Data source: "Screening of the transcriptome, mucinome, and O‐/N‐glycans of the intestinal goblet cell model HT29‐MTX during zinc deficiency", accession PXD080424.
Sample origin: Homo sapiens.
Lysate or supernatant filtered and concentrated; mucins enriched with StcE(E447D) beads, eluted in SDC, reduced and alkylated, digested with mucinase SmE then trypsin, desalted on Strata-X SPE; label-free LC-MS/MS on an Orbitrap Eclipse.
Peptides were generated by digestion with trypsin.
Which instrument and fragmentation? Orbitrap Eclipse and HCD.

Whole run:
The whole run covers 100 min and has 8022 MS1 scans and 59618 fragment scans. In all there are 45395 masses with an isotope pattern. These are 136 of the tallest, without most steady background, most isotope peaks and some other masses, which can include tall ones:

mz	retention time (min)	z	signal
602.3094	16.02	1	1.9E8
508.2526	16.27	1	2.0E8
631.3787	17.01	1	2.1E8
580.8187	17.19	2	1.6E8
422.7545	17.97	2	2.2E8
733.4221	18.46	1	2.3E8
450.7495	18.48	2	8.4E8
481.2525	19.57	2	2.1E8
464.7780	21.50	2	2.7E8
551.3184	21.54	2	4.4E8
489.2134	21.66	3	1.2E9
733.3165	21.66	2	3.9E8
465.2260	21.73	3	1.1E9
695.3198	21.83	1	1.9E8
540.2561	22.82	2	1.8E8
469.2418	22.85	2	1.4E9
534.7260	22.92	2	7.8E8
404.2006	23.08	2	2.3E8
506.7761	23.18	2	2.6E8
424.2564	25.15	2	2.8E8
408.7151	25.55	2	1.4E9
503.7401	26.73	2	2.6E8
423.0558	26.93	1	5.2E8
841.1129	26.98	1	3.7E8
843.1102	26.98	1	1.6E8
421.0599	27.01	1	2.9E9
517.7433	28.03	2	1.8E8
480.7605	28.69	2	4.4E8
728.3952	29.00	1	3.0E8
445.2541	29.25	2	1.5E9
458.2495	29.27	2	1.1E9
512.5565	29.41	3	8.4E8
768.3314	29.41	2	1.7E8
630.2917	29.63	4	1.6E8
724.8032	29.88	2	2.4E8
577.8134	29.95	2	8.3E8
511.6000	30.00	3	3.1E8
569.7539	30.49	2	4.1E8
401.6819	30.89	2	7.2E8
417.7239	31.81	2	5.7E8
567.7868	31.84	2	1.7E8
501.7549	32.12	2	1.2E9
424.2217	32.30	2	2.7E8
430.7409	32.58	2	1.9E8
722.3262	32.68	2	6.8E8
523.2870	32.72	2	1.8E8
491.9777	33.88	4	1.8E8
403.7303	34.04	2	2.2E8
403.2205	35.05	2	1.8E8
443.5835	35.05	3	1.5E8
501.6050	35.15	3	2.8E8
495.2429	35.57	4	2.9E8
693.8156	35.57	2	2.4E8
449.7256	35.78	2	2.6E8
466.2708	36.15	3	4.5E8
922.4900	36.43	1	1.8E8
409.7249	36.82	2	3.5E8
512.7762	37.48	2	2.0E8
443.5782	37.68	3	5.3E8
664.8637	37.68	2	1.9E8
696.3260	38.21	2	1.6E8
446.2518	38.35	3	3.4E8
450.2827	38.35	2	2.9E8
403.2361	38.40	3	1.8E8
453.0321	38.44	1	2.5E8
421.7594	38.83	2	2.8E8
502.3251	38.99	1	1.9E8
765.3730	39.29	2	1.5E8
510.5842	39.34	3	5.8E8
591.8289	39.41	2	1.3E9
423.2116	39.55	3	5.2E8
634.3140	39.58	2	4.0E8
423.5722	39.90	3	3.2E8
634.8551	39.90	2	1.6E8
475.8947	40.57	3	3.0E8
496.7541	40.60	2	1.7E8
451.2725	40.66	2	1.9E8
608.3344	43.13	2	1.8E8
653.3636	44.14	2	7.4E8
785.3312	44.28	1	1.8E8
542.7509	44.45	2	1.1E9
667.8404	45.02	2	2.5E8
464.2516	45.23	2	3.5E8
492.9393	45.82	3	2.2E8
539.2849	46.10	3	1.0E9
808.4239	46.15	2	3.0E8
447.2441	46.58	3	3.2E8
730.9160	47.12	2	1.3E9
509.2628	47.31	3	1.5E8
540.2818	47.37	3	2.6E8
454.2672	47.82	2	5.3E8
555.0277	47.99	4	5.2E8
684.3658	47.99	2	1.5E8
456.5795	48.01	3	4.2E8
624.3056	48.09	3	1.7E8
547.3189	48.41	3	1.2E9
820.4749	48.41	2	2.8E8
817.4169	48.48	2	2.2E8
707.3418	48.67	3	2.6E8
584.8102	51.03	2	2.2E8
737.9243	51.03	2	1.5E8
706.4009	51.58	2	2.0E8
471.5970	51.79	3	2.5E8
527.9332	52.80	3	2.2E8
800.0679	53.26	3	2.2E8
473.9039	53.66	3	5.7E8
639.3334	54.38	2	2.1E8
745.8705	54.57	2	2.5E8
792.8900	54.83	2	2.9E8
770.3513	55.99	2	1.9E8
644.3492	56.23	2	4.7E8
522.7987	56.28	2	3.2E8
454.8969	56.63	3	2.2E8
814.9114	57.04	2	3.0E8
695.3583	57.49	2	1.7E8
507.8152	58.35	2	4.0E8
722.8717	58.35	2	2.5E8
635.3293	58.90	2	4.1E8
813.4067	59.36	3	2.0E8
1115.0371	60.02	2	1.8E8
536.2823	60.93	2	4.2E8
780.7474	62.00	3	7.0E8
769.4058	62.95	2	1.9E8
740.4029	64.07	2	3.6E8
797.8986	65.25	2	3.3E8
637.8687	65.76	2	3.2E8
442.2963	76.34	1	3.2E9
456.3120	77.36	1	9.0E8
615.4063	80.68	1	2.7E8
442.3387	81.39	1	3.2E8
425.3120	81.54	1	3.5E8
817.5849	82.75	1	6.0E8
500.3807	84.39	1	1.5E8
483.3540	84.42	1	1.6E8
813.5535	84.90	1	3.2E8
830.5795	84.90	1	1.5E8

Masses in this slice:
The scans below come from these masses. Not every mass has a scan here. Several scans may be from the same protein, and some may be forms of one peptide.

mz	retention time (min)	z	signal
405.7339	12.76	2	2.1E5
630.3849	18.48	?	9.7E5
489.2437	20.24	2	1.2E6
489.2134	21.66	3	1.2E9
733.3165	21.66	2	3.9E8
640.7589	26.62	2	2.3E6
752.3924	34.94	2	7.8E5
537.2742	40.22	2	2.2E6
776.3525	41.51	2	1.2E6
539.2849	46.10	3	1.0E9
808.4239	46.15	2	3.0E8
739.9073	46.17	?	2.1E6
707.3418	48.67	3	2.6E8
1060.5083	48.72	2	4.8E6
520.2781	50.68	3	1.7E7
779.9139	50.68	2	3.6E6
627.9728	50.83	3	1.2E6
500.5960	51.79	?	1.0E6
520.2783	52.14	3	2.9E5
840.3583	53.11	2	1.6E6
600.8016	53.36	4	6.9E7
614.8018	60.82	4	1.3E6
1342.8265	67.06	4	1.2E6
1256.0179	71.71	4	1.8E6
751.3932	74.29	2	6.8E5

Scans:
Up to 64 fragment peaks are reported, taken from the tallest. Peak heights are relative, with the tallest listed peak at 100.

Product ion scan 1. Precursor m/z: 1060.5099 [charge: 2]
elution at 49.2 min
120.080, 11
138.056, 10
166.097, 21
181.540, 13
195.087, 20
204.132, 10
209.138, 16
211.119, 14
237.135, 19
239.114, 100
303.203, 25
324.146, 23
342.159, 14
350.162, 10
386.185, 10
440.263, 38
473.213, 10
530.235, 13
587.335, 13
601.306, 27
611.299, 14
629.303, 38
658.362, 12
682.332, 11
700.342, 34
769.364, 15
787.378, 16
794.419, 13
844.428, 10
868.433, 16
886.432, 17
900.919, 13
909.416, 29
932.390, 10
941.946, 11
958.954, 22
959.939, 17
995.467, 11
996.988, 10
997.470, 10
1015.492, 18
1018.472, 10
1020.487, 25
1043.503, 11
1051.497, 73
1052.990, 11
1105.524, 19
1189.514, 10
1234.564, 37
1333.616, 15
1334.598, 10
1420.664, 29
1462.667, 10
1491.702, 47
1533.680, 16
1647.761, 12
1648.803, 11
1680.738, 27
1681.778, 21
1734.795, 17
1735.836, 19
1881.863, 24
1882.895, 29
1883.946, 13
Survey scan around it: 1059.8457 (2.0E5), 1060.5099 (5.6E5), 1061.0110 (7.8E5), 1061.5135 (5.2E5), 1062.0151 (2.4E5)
Matches:
1) HTFSGVASVESSSGEAFHVGK	high
Source protein: Alpha-2-HS-glycoprotein (AHSG, P12763, Bos taurus), a common contaminant
Peak assignments: immonium F (120.080), y2 (204.132), internal HV-CO (209.138), a2 (211.119), internal HV (237.135), b2 (239.114), y3 (303.203), b3 (386.185), y4 (440.263), b4 (473.213), b5 (530.235), y5 (587.335), a6 (601.306), b6-H2O (611.299), b6 (629.303), y6 (658.362), b7-H2O (682.332), b7 (700.342), b8-H2O (769.364), b8 (787.378), y8 (844.428), b9-H2O (868.433), b9 (886.432), b18++ (909.416), b19++ (958.954), b10-H2O (997.470), b10 (1015.492), precursor-H2O++ (1051.497), y11 (1105.524), y12 (1234.564), b14 (1333.616), y14 (1420.664), b15 (1462.667), y15 (1491.702), b16 (1533.680), b17 (1680.738), y18 (1734.795), y19 (1881.863)

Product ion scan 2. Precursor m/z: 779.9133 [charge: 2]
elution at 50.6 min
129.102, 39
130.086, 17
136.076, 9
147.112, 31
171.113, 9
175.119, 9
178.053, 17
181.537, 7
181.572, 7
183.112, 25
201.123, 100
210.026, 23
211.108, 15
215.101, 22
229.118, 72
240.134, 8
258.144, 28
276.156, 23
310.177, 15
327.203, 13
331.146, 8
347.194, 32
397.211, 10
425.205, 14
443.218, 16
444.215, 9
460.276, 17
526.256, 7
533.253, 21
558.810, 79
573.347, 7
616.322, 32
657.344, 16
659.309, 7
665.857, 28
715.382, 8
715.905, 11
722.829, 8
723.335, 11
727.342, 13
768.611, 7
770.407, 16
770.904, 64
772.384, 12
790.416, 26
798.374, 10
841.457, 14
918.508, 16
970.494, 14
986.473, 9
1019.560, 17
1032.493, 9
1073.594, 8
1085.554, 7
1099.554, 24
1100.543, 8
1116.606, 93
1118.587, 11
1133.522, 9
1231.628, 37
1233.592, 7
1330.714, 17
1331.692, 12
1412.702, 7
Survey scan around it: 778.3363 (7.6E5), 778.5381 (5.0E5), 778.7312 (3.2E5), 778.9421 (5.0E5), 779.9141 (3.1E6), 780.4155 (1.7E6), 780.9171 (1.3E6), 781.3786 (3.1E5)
Matches:
1) EVVDPTKCNLLAEK	high
Source protein: Alpha-2-HS-glycoprotein (AHSG, P12763, Bos taurus), a common contaminant
Peak assignments: y1-H2O (129.102), y1-NH3 (130.086), y1 (147.112), a2 (201.123), b2-H2O (211.108), internal VD (215.101), b2 (229.118), y2-H2O (258.144), y2 (276.156), b3-H2O (310.177), internal PTK (327.203), internal CNL (331.146), y3 (347.194), b4-H2O (425.205), b4 (443.218), y4 (460.276), y10++ (558.810), y11++ (616.322), y12-NH3++ (657.344), y12++ (665.857), y13++ (715.382), precursor-H2O++ (770.904), y7 (790.416), y8 (918.508), b9 (986.473), y9 (1019.560), b10 (1099.554), y10 (1116.606), y11 (1231.628), y12 (1330.714), b13 (1412.702)

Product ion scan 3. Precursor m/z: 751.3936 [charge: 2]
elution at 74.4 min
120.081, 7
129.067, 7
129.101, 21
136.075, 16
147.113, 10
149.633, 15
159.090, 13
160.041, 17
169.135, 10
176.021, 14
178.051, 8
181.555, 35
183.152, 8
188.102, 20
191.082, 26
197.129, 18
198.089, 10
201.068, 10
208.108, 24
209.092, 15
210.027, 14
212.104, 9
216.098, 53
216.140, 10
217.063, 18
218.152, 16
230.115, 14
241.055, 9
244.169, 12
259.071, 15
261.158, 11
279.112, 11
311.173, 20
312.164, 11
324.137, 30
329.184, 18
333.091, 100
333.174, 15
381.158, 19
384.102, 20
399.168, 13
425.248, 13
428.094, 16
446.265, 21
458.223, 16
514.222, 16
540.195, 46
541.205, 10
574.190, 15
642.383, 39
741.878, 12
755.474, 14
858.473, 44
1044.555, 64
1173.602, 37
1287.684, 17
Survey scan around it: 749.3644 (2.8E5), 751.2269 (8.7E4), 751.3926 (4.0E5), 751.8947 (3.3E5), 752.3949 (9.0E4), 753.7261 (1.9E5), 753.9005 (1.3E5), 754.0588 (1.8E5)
Matches:
1) NTLEWCLPVIDAK	high
Source protein: Coatomer subunit delta (ARCN1, P48444)
Peak assignments: y1-H2O (129.101), y1 (147.113), immonium W (159.090), a2 (188.102), b2-H2O (198.089), b2 (216.098), y2 (218.152), b3-H2O (311.173), b3 (329.184), y3 (333.174), y4 (446.265), b4 (458.223), y6 (642.383), y7 (755.474), y8 (858.473), y9 (1044.555), y10 (1173.602)

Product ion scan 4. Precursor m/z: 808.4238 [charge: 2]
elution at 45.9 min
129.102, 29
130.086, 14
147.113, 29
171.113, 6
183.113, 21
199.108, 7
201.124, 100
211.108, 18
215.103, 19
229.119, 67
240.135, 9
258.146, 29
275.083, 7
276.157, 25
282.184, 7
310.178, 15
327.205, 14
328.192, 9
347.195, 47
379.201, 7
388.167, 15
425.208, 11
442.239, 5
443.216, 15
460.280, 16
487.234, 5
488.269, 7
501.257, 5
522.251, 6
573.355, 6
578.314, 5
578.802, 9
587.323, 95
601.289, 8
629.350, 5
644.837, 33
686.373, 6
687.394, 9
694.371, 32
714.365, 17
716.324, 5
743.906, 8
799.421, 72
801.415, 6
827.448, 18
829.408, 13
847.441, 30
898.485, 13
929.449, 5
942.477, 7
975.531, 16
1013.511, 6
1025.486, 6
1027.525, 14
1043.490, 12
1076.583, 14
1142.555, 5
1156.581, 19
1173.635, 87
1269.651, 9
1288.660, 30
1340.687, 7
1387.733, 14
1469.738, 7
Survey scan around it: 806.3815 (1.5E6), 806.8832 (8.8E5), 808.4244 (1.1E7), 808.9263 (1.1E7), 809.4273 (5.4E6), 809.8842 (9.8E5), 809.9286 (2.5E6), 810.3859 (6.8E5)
Against scan 2, the neutral mass is about 57.02 Da heavier. Recurring here: that scan's b2, b4, y1, y2, y3 and y4. Shifted by that mass: that scan's b9 to 1043.490, b10 to 1156.581, b13 to 1469.738, y7 to 847.441, y8 to 975.531.
Matches:
1) EVVDPTKC[Carbamidomethyl]NLLAEK	high
Source protein: Alpha-2-HS-glycoprotein (AHSG, P12763, Bos taurus), a common contaminant
Peak assignments: y1-H2O (129.102), y1-NH3 (130.086), y1 (147.113), internal PT-CO (171.113), internal PT (199.108), a2 (201.124), b2-H2O (211.108), internal VD (215.103), b2 (229.119), y2-H2O (258.146), internal C[Carbamidomethyl]N (275.083), y2 (276.157), b3-H2O (310.178), internal PTK (327.205), b3 (328.192), y3 (347.195), internal C[Carbamidomethyl]NL (388.167), b4-H2O (425.208), b4 (443.216), y4 (460.280), internal PTKC[Carbamidomethyl] (487.234), y8++ (488.269), b9++ (522.251), y5 (573.355), y10-H2O++ (578.314), y10-NH3++ (578.802), y10++ (587.323), y11++ (644.837), y12++ (694.371), internal PTKC[Carbamidomethyl]NL (714.365), y13++ (743.906), precursor-H2O++ (799.421), y7 (847.441), b8 (929.449), y8 (975.531), b9-H2O (1025.486), b9 (1043.490), y9 (1076.583), b10 (1156.581), y10 (1173.635), b11 (1269.651), y11 (1288.660), b12 (1340.687), y12 (1387.733), b13 (1469.738)

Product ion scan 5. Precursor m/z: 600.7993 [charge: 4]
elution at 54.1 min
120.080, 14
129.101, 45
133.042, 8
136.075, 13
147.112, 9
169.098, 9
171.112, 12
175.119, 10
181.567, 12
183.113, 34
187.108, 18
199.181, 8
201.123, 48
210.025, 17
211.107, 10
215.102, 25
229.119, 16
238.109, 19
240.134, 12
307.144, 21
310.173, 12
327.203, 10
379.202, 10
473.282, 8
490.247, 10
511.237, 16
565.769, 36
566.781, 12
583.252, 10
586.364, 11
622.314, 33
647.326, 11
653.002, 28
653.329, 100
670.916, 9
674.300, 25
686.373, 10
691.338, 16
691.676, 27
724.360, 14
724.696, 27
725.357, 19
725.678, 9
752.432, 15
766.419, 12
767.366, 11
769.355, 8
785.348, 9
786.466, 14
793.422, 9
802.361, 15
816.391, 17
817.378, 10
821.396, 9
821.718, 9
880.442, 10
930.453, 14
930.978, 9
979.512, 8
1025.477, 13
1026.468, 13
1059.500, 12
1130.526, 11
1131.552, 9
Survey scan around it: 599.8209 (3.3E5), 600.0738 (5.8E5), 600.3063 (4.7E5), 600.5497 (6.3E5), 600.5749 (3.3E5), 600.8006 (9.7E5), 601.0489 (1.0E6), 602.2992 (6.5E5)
Compared with scan 4, this peptide measures about 784.34 Da heavier. Shared peaks include scan 4's b2 and y1. Moved by the same mass, divided by the ion's charge: that scan's y8++ to 880.442 (y14++ here).
Matches:
1) EVVDPTKC[Carbamidomethyl]N[Deamidated]LLAEKQYGFC[Carbamidomethyl]K	medium
2) EVVDPTKC[Carbamidomethyl]NLLAEKQYGFC[Carbamidomethyl]K picked at isotope +1	very low
Either deamidation, or the instrument picked a heavier isotope.
Source protein: Alpha-2-HS-glycoprotein (AHSG, P12763, Bos taurus), a common contaminant
Peak assignments, assuming the first: immonium F (120.080), y1-H2O (129.101), immonium Y (136.075), y1 (147.112), internal VD-CO (187.108), a2 (201.123), b2-H2O (211.107), internal VD (215.102), b2 (229.119), y2 (307.144), b3-H2O (310.173), internal PTK (327.203), y4 (511.237), y9++ (565.769), y10++ (622.314), y16+++ (653.329), y5 (674.300), y17+++ (691.676), y18+++ (724.696), y6-NH3 (785.348), y6 (802.361), y13++ (816.391), y14++ (880.442), y7 (930.453), b9-H2O (1026.468), y8 (1059.500), y9 (1130.526)

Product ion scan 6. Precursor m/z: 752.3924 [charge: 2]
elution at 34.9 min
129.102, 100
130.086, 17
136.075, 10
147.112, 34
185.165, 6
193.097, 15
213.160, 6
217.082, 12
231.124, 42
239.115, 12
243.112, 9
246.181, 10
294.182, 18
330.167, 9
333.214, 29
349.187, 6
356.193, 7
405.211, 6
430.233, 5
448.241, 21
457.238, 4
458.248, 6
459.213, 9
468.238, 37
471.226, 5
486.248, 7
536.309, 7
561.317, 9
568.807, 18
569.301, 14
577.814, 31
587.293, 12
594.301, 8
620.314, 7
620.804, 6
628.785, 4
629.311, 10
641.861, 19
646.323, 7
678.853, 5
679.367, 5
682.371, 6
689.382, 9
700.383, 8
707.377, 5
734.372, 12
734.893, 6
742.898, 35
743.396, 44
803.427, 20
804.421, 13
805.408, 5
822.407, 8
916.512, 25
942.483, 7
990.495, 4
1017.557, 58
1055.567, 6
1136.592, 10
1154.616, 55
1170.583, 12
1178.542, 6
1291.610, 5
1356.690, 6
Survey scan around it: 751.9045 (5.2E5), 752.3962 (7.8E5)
Matches:
1) GYKHTLNQIDSVK picked at isotope +1	fairly high
Source protein: Alpha-2-HS-glycoprotein (AHSG, P12763, Bos taurus), a common contaminant
Peak assignments: y1-H2O (129.102), y1-NH3 (130.086), immonium Y (136.075), y1 (147.112), a2 (193.097), internal HT (239.115), y2 (246.181), y3 (333.214), b3 (349.187), internal LNQ (356.193), y4-H2O (430.233), y4 (448.241), internal TLNQ (457.238), a4 (458.248), b4-H2O (468.238), b4 (486.248), y5 (561.317), y10-H2O++ (568.807), y10-NH3++ (569.301), y10++ (577.814), b5 (587.293), b11-H2O++ (620.314), b11-NH3++ (620.804), b11++ (629.311), y11++ (641.861), b12++ (678.853), b6-H2O (682.371), y6 (689.382), b6 (700.383), precursor-H2O++ (742.898), precursor-NH3++ (743.396), y7 (803.427), y8 (916.512), b8 (942.483), y9 (1017.557), b9 (1055.567), y10-H2O (1136.592), y10 (1154.616), b10 (1170.583), b12 (1356.690)

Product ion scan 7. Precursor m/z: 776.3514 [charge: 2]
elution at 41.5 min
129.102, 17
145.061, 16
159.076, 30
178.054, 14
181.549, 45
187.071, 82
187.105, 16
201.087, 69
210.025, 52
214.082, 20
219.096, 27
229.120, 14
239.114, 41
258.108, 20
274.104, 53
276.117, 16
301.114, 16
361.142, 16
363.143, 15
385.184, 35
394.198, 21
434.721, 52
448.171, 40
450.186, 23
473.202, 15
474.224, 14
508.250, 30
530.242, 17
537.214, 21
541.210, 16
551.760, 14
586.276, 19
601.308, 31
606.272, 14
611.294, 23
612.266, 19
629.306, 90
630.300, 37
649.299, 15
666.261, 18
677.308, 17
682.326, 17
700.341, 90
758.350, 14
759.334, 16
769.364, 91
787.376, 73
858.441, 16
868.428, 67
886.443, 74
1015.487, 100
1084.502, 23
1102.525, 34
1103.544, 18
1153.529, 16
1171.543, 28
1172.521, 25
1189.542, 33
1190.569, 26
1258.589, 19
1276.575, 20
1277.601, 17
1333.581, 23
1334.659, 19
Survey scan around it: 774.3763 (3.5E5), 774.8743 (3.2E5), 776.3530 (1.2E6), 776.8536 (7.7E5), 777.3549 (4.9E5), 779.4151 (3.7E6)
Compared with scan 1, the neutral mass is about 568.32 Da lighter. The peaks in common include scan 1's b2, b5, b6, b7, b8, b9 and b10. Shifted by that mass: that scan's y8 to 276.117 (y3 here), y11 to 537.214 (y6 here), y12 to 666.261 (y7 here).
Matches:
1) HTFSGVASVESSSGEA	high
Source protein: Alpha-2-HS-glycoprotein (AHSG, P12763, Bos taurus), a common contaminant
Peak assignments: internal SG (145.061), internal AS (159.076), internal GE (187.071), y2-H2O (201.087), y2 (219.096), internal VE (229.120), b2 (239.114), y3-H2O (258.108), internal SGE (274.104), y3 (276.117), b8-H2O++ (385.184), b9-H2O++ (434.721), y5 (450.186), b10++ (508.250), b5 (530.242), y6 (537.214), b11++ (551.760), b12-H2O++ (586.276), a6 (601.308), b6-H2O (611.294), b6 (629.306), y7 (666.261), b7-H2O (682.326), b7 (700.341), b8-H2O (769.364), b8 (787.376), b9-H2O (868.428), b9 (886.443), b10 (1015.487), b11-H2O (1084.502), b11 (1102.525), b12-H2O (1171.543), b12 (1189.542), b13-H2O (1258.589), b13 (1276.575), b14 (1333.581)

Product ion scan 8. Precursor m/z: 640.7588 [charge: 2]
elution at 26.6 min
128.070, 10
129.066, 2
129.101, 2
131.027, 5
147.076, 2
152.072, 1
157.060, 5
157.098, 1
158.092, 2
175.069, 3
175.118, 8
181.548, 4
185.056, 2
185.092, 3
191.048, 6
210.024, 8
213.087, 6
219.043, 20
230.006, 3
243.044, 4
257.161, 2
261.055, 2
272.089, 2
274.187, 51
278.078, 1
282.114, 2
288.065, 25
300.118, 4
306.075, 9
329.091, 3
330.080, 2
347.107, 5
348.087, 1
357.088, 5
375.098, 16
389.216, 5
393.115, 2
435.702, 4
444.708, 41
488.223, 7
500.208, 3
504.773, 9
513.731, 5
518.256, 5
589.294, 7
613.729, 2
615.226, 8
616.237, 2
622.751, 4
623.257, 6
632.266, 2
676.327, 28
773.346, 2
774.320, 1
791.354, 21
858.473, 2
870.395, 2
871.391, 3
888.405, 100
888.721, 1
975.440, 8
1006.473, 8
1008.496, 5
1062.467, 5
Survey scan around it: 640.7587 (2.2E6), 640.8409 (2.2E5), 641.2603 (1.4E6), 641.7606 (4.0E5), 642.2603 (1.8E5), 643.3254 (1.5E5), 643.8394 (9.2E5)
Matches:
1) CDSSPDSAEDVR	high
Source protein: Alpha-2-HS-glycoprotein (AHSG, P12763, Bos taurus), a common contaminant
Peak assignments: internal SS-CO (147.076), internal SS-H2O (157.060), internal SP-CO (157.098), y1-NH3 (158.092), internal SS (175.069), y1 (175.118), internal SP (185.092), a2 (191.048), internal PD (213.087), b2 (219.043), y2-NH3 (257.161), y2 (274.187), a3 (278.078), b3-H2O (288.065), internal SPD (300.118), b3 (306.075), b4-H2O (375.098), y3 (389.216), y8-H2O++ (435.702), y8++ (444.708), y9++ (488.223), y4 (518.256), y5 (589.294), internal PDSAED (615.226), y6 (676.327), y7-H2O (773.346), y7-NH3 (774.320), y7 (791.354), y8-H2O (870.395), y8-NH3 (871.391), y8 (888.405), y9 (975.440), y10 (1062.467)

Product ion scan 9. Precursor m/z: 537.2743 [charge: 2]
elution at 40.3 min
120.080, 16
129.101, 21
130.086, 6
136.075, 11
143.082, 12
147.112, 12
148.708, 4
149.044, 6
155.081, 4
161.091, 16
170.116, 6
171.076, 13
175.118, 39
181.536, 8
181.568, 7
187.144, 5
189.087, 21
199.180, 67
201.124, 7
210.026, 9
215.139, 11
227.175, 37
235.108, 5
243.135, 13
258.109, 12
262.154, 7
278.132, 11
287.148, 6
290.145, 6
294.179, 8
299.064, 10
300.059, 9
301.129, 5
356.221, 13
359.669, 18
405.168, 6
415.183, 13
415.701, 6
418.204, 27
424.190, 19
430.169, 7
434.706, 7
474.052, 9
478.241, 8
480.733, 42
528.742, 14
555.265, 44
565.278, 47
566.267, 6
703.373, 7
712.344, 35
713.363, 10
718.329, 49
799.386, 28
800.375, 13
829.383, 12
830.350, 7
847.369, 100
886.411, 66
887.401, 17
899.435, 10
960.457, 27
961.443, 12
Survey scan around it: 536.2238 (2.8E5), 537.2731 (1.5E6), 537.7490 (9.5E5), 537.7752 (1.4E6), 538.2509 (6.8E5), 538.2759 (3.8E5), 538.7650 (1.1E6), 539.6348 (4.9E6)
Matches:
1) LIEWENNR	low
2) LLEWENNR	low
The sequence fits with Ile and with Leu.
Source protein: Cysteine-rich hydrophobic domain-containing protein 1 (CHIC1, Q5VXU3) (or a close relative), if the peptide is right
Peak assignments, assuming the first: y1 (175.118), a2 (199.180), b2 (227.175), b3 (356.221), y5++ (359.669), y6-H2O++ (415.183), y6++ (424.190), y7++ (480.733), y5 (718.329), y6-NH3 (830.350), y6 (847.369), b7 (899.435), y7 (960.457)

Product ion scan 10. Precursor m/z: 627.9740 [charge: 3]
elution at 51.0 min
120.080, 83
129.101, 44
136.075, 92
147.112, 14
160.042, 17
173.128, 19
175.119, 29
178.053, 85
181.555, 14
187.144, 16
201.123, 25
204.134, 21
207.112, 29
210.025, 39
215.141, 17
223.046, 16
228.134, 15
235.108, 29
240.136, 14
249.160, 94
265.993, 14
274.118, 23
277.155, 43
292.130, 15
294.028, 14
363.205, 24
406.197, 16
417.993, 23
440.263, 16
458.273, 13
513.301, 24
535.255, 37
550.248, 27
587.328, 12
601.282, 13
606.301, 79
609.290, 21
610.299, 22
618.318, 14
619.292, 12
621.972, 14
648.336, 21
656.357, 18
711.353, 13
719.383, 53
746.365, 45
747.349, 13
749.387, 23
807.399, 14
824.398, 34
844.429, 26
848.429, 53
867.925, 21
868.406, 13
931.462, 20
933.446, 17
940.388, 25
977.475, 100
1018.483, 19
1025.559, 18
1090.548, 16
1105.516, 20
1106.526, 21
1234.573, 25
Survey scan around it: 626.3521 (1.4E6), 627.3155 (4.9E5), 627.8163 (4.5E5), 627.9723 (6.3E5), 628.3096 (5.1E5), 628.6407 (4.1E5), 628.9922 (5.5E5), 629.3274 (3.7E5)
Against scan 1, the neutral mass is about 238.11 Da lighter. Shared peaks include scan 1's y2, y4, y5, y8, y11 and y12. Shifted by that mass: that scan's b4 to 235.108 (b2 here), b5 to 292.130 (b3 here), b9 to 648.336 (b7 here).
Matches:
1) FSGVASVESSSGEAFHVGK	high
Source protein: Alpha-2-HS-glycoprotein (AHSG, P12763, Bos taurus), a common contaminant
Peak assignments: immonium F (120.080), y1-H2O (129.101), y1 (147.112), y2 (204.134), a2 (207.112), internal GVA (228.134), b2 (235.108), b3-H2O (274.118), b3 (292.130), y4 (440.263), y5 (587.328), precursor-H2O+++ (621.972), b7 (648.336), y15++ (746.365), y17++ (824.398), y8 (844.429), y18++ (867.925), b18++ (868.406), y9 (931.462), b10-H2O (933.446), y10 (1018.483), y11 (1105.516), y11 13C (1106.526), y12 (1234.573)

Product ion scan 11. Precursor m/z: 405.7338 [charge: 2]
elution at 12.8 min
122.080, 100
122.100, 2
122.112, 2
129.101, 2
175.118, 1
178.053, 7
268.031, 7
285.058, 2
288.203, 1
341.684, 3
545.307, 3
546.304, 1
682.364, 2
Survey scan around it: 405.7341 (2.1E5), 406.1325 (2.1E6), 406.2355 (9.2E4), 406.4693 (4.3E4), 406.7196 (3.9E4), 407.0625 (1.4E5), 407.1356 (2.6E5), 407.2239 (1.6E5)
Matches:
1) KHAGELR	fairly high
Source protein: Serine/threonine-protein kinase SMG1 (SMG1, Q96Q15)
Peak assignments: y1 (175.118), y2 (288.203), y6++ (341.684), y5 (545.307), y6 (682.364)

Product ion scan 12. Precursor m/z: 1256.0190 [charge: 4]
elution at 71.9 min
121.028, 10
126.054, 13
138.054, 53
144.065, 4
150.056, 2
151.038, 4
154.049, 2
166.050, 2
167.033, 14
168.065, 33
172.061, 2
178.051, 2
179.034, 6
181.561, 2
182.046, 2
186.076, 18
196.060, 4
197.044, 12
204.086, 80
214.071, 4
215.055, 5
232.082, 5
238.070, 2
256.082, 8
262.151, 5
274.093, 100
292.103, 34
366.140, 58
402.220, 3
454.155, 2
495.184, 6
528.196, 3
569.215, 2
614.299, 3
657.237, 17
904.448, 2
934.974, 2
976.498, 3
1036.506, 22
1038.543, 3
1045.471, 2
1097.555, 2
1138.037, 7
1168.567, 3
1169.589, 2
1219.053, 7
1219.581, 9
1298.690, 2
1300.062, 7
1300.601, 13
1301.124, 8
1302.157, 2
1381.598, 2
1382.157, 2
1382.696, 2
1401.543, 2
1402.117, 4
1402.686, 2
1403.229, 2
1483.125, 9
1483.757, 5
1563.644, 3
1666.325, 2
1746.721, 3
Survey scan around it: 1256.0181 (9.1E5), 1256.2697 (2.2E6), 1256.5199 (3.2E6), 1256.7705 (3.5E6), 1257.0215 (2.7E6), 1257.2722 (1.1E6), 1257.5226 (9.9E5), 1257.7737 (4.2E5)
Matches:
1) KLC[Carbamidomethyl]PDC[Carbamidomethyl]PLLAPLN[Glycan:HexNAc5Hex6NeuAc4]DSR	fairly high
Source protein: Alpha-2-HS-glycoprotein (AHSG, P12763, Bos taurus), a common contaminant
Peak assignments: ox HexNAc fragment (138.054), ox HexNAc fragment (144.065), ox HexNAc-2H2O (168.065), ox HexNAc-H2O (186.076), ox HexNAc (204.086), y2 (262.151), ox NeuAc-H2O (274.093), ox NeuAc (292.103), ox HexHexNAc (366.140), b3 (402.220), ox Hex2HexNAc (528.196), b5 (614.299), ox HexHexNAcNeuAc (657.237), Y0++ (934.974), Y1++ (1036.506), b9 (1097.555), Y2++ (1138.037), b10 (1168.567)

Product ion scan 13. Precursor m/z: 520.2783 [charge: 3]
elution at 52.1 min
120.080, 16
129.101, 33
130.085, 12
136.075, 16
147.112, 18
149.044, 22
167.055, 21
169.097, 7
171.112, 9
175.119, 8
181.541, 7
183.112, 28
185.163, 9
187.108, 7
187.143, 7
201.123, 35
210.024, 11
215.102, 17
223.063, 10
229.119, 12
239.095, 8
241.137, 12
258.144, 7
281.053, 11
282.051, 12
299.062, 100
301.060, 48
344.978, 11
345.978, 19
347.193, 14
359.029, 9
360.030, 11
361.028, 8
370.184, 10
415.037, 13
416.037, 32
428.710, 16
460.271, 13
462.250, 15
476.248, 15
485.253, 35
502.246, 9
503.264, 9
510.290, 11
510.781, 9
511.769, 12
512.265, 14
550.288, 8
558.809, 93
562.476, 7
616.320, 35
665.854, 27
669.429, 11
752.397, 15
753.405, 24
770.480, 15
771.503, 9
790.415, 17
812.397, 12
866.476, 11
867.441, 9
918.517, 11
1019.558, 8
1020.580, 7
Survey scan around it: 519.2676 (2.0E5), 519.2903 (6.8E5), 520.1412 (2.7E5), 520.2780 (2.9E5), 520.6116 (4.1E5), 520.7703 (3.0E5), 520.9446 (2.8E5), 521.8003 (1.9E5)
The same neutral mass as scan 2, in a different charge state, but 2 min later. The peaks in common include that scan's y3, y4, y7, y8, y9, y10++, y11++ and y12++.
Matches:
1) EVVDPTKCNLLAEK	high
Source protein: Alpha-2-HS-glycoprotein (AHSG, P12763, Bos taurus), a common contaminant
Peak assignments: y1-H2O (129.101), y1-NH3 (130.085), y1 (147.112), a2 (201.123), b2 (229.119), y2-H2O (258.144), y3 (347.193), y4 (460.271), y9++ (510.290), y10-NH3++ (550.288), y10++ (558.809), y11++ (616.320), y12++ (665.854), b7-NH3 (752.397), y7 (790.415), y8 (918.517), y9 (1019.558)

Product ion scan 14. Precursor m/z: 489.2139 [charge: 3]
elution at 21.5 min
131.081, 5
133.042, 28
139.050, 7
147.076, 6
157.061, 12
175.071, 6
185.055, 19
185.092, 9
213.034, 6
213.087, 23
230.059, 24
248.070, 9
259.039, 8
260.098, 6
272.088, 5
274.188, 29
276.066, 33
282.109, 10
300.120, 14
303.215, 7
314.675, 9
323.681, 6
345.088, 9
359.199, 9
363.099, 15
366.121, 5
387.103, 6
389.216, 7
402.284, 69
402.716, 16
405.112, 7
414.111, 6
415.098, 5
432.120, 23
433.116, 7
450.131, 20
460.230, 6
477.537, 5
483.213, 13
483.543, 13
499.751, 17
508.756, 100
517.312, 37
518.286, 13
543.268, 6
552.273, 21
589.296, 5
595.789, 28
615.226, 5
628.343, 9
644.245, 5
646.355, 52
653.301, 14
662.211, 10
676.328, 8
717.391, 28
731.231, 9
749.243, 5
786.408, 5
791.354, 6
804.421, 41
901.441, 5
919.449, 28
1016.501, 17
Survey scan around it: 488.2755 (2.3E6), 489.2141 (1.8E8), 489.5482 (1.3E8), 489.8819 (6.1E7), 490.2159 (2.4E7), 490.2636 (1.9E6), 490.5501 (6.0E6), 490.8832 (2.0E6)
Matches:
1) C[Carbamidomethyl]DSSPDSAEDVRK	high
Source protein: Alpha-2-HS-glycoprotein (AHSG, P12763, Bos taurus), a common contaminant
Peak assignments: a1 (133.042), internal SS-CO (147.076), internal SS-H2O (157.061), internal SS (175.071), internal SP (185.092), internal PD (213.087), a2 (248.070), b2 (276.066), internal SPD-H2O (282.109), internal SPD (300.120), y2 (303.215), y5-H2O++ (314.675), y5++ (323.681), b3-H2O (345.088), y6++ (359.199), b3 (363.099), y3 (402.284), y7++ (402.716), b4-H2O (432.120), b4 (450.131), y8++ (460.230), precursor-H2O+++ (483.213), precursor-NH3+++ (483.543), y9-H2O++ (499.751), y9++ (508.756), y4 (517.312), y10-H2O++ (543.268), y10++ (552.273), y11++ (595.789), internal PDSAED (615.226), y5-H2O (628.343), y5 (646.355), y12++ (653.301), b6 (662.211), y6 (717.391), b7-H2O (731.231), b7 (749.243), y7-H2O (786.408), y7 (804.421), y8-H2O (901.441), y8 (919.449), y9 (1016.501)

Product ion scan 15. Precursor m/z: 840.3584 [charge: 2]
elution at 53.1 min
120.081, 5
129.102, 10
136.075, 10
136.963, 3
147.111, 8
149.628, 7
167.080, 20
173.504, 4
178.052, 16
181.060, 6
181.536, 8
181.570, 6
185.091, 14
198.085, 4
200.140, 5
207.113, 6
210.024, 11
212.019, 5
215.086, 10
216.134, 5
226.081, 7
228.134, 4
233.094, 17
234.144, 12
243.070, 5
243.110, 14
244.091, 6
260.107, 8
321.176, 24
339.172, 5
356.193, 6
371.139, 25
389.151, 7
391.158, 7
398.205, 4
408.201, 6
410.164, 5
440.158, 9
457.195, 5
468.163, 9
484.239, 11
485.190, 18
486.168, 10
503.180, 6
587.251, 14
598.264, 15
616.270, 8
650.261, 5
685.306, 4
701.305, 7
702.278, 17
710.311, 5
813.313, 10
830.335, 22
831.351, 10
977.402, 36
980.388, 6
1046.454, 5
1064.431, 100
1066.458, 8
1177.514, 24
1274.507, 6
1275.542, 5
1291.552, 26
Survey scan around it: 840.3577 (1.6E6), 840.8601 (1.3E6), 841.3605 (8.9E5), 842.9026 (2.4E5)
Matches:
1) EMQNLSFQDCYSSK	high
Source protein: Enoyl-CoA hydratase, mitochondrial (ECHS1, P30084)
Peak assignments: immonium F (120.081), y1-H2O (129.102), immonium Y (136.075), y1 (147.111), internal NL-CO (200.140), y2-H2O (216.134), internal NL (228.134), a2 (233.094), y2 (234.144), internal QN (243.110), internal QD (244.091), internal MQ (260.107), y3 (321.176), internal QNL (356.193), b3-H2O (371.139), b3 (389.151), internal FQD (391.158), y4 (484.239), b4-NH3 (486.168), y5 (587.251), b5-H2O (598.264), b5 (616.270), b6-H2O (685.306), y12-H2O++ (701.305), y6 (702.278), y12++ (710.311), y7-NH3 (813.313), y7 (830.335), precursor-H2O++ (831.351), y8 (977.402), y9 (1064.431), y10 (1177.514), y11 (1291.552)

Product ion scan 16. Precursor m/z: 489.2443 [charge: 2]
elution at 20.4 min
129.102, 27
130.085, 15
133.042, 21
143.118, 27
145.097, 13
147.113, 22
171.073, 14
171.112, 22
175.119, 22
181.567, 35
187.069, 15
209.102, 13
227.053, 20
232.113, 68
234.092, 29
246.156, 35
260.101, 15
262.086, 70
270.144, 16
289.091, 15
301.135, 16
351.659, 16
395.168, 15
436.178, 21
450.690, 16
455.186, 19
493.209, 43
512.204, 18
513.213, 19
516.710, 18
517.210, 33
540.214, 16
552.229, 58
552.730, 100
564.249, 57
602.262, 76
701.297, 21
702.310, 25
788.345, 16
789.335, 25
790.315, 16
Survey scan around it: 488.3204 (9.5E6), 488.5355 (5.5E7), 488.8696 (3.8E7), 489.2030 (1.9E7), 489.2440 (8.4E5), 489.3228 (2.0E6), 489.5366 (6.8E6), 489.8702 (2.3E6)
Matches: unassigned

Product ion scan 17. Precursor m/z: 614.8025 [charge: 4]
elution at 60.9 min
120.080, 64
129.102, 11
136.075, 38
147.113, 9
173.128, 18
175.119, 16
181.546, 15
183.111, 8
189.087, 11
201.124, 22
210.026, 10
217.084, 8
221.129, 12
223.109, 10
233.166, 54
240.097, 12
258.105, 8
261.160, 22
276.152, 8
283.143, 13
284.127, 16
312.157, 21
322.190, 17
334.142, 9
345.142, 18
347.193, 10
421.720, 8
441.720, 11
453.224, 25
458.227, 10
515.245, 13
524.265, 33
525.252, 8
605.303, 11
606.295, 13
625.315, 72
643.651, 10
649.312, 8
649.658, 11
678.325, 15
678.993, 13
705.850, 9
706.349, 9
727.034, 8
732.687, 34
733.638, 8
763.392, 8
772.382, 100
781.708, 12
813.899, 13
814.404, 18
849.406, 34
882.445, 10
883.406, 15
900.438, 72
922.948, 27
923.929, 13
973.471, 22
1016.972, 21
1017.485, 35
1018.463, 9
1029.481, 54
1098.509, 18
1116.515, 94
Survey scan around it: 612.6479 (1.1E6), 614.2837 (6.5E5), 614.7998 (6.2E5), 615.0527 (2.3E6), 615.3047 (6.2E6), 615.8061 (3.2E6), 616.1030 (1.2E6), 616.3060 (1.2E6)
Matches:
1) LFYSTFATDDRKEGMTAFVEK	high
Source protein: Enoyl-CoA hydratase, mitochondrial (ECHS1, P30084)
Peak assignments: immonium F (120.080), y1-H2O (129.102), immonium Y (136.075), y1 (147.113), a2 (233.166), b2 (261.160), y2 (276.152), y8++ (441.720), y17+++ (649.312), y18+++ (678.325), y12++ (705.850), y12++ 13C (706.349), y19+++ (732.687), y20+++ (781.708), y14++ (813.899), y14++ 13C (814.404), y15++ (849.406), y8 (882.445), y16++ (922.948), b16-NH3++ (923.929), y17++ (973.471), y18++ (1016.972), y19++ (1098.509)

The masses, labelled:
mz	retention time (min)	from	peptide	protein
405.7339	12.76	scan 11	KHAGELR	SMG1
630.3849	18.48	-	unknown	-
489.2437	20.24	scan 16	unknown	-
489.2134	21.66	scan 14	C[Carbamidomethyl]DSSPDSAEDVRK	AHSG of Bos taurus, a contaminant
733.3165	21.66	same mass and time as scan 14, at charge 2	C[Carbamidomethyl]DSSPDSAEDVRK	AHSG of Bos taurus, a contaminant
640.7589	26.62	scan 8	CDSSPDSAEDVR	AHSG of Bos taurus, a contaminant
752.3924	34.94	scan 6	GYKHTLNQIDSVK picked at isotope +1	AHSG of Bos taurus, a contaminant
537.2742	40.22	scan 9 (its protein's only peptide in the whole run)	LIEWENNR (only a guess)	CHIC1 (or a close relative), if the peptide is right (rests on one peptide)
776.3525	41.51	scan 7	HTFSGVASVESSSGEA	AHSG of Bos taurus, a contaminant
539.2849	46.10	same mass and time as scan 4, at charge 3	EVVDPTKC[Carbamidomethyl]NLLAEK	AHSG of Bos taurus, a contaminant
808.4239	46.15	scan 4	EVVDPTKC[Carbamidomethyl]NLLAEK	AHSG of Bos taurus, a contaminant
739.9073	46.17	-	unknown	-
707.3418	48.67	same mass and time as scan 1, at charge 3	HTFSGVASVESSSGEAFHVGK	AHSG of Bos taurus, a contaminant
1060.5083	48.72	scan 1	HTFSGVASVESSSGEAFHVGK	AHSG of Bos taurus, a contaminant
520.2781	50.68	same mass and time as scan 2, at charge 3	EVVDPTKCNLLAEK	AHSG of Bos taurus, a contaminant
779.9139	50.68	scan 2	EVVDPTKCNLLAEK	AHSG of Bos taurus, a contaminant
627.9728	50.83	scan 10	FSGVASVESSSGEAFHVGK	AHSG of Bos taurus, a contaminant
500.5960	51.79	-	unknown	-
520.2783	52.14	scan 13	EVVDPTKCNLLAEK	AHSG of Bos taurus, a contaminant
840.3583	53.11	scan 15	EMQNLSFQDCYSSK	ECHS1
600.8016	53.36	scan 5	EVVDPTKC[Carbamidomethyl]N[Deamidated]LLAEKQYGFC[Carbamidomethyl]K (uncertain)	AHSG of Bos taurus, a contaminant
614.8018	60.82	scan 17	LFYSTFATDDRKEGMTAFVEK	ECHS1
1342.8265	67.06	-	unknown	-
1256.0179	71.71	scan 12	KLC[Carbamidomethyl]PDC[Carbamidomethyl]PLLAPLN[Glycan:HexNAc5Hex6NeuAc4]DSR	AHSG of Bos taurus, a contaminant
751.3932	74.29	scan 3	NTLEWCLPVIDAK	ARCN1

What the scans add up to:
- Scans 1, 2, 4, 5, 6, 7, 8, 10, 12, 13 and 14: 9 peptides of Alpha-2-HS-glycoprotein (AHSG, P12763, Bos taurus), a common contaminant. These scans cover residues 55-67, 132-159, 212-231 and 313-333 of its 359 residues.
- Scans 15 and 17: 2 peptides of Enoyl-CoA hydratase, mitochondrial (ECHS1, P30084). These scans cover residues 102-115 and 262-282 of its 290 residues.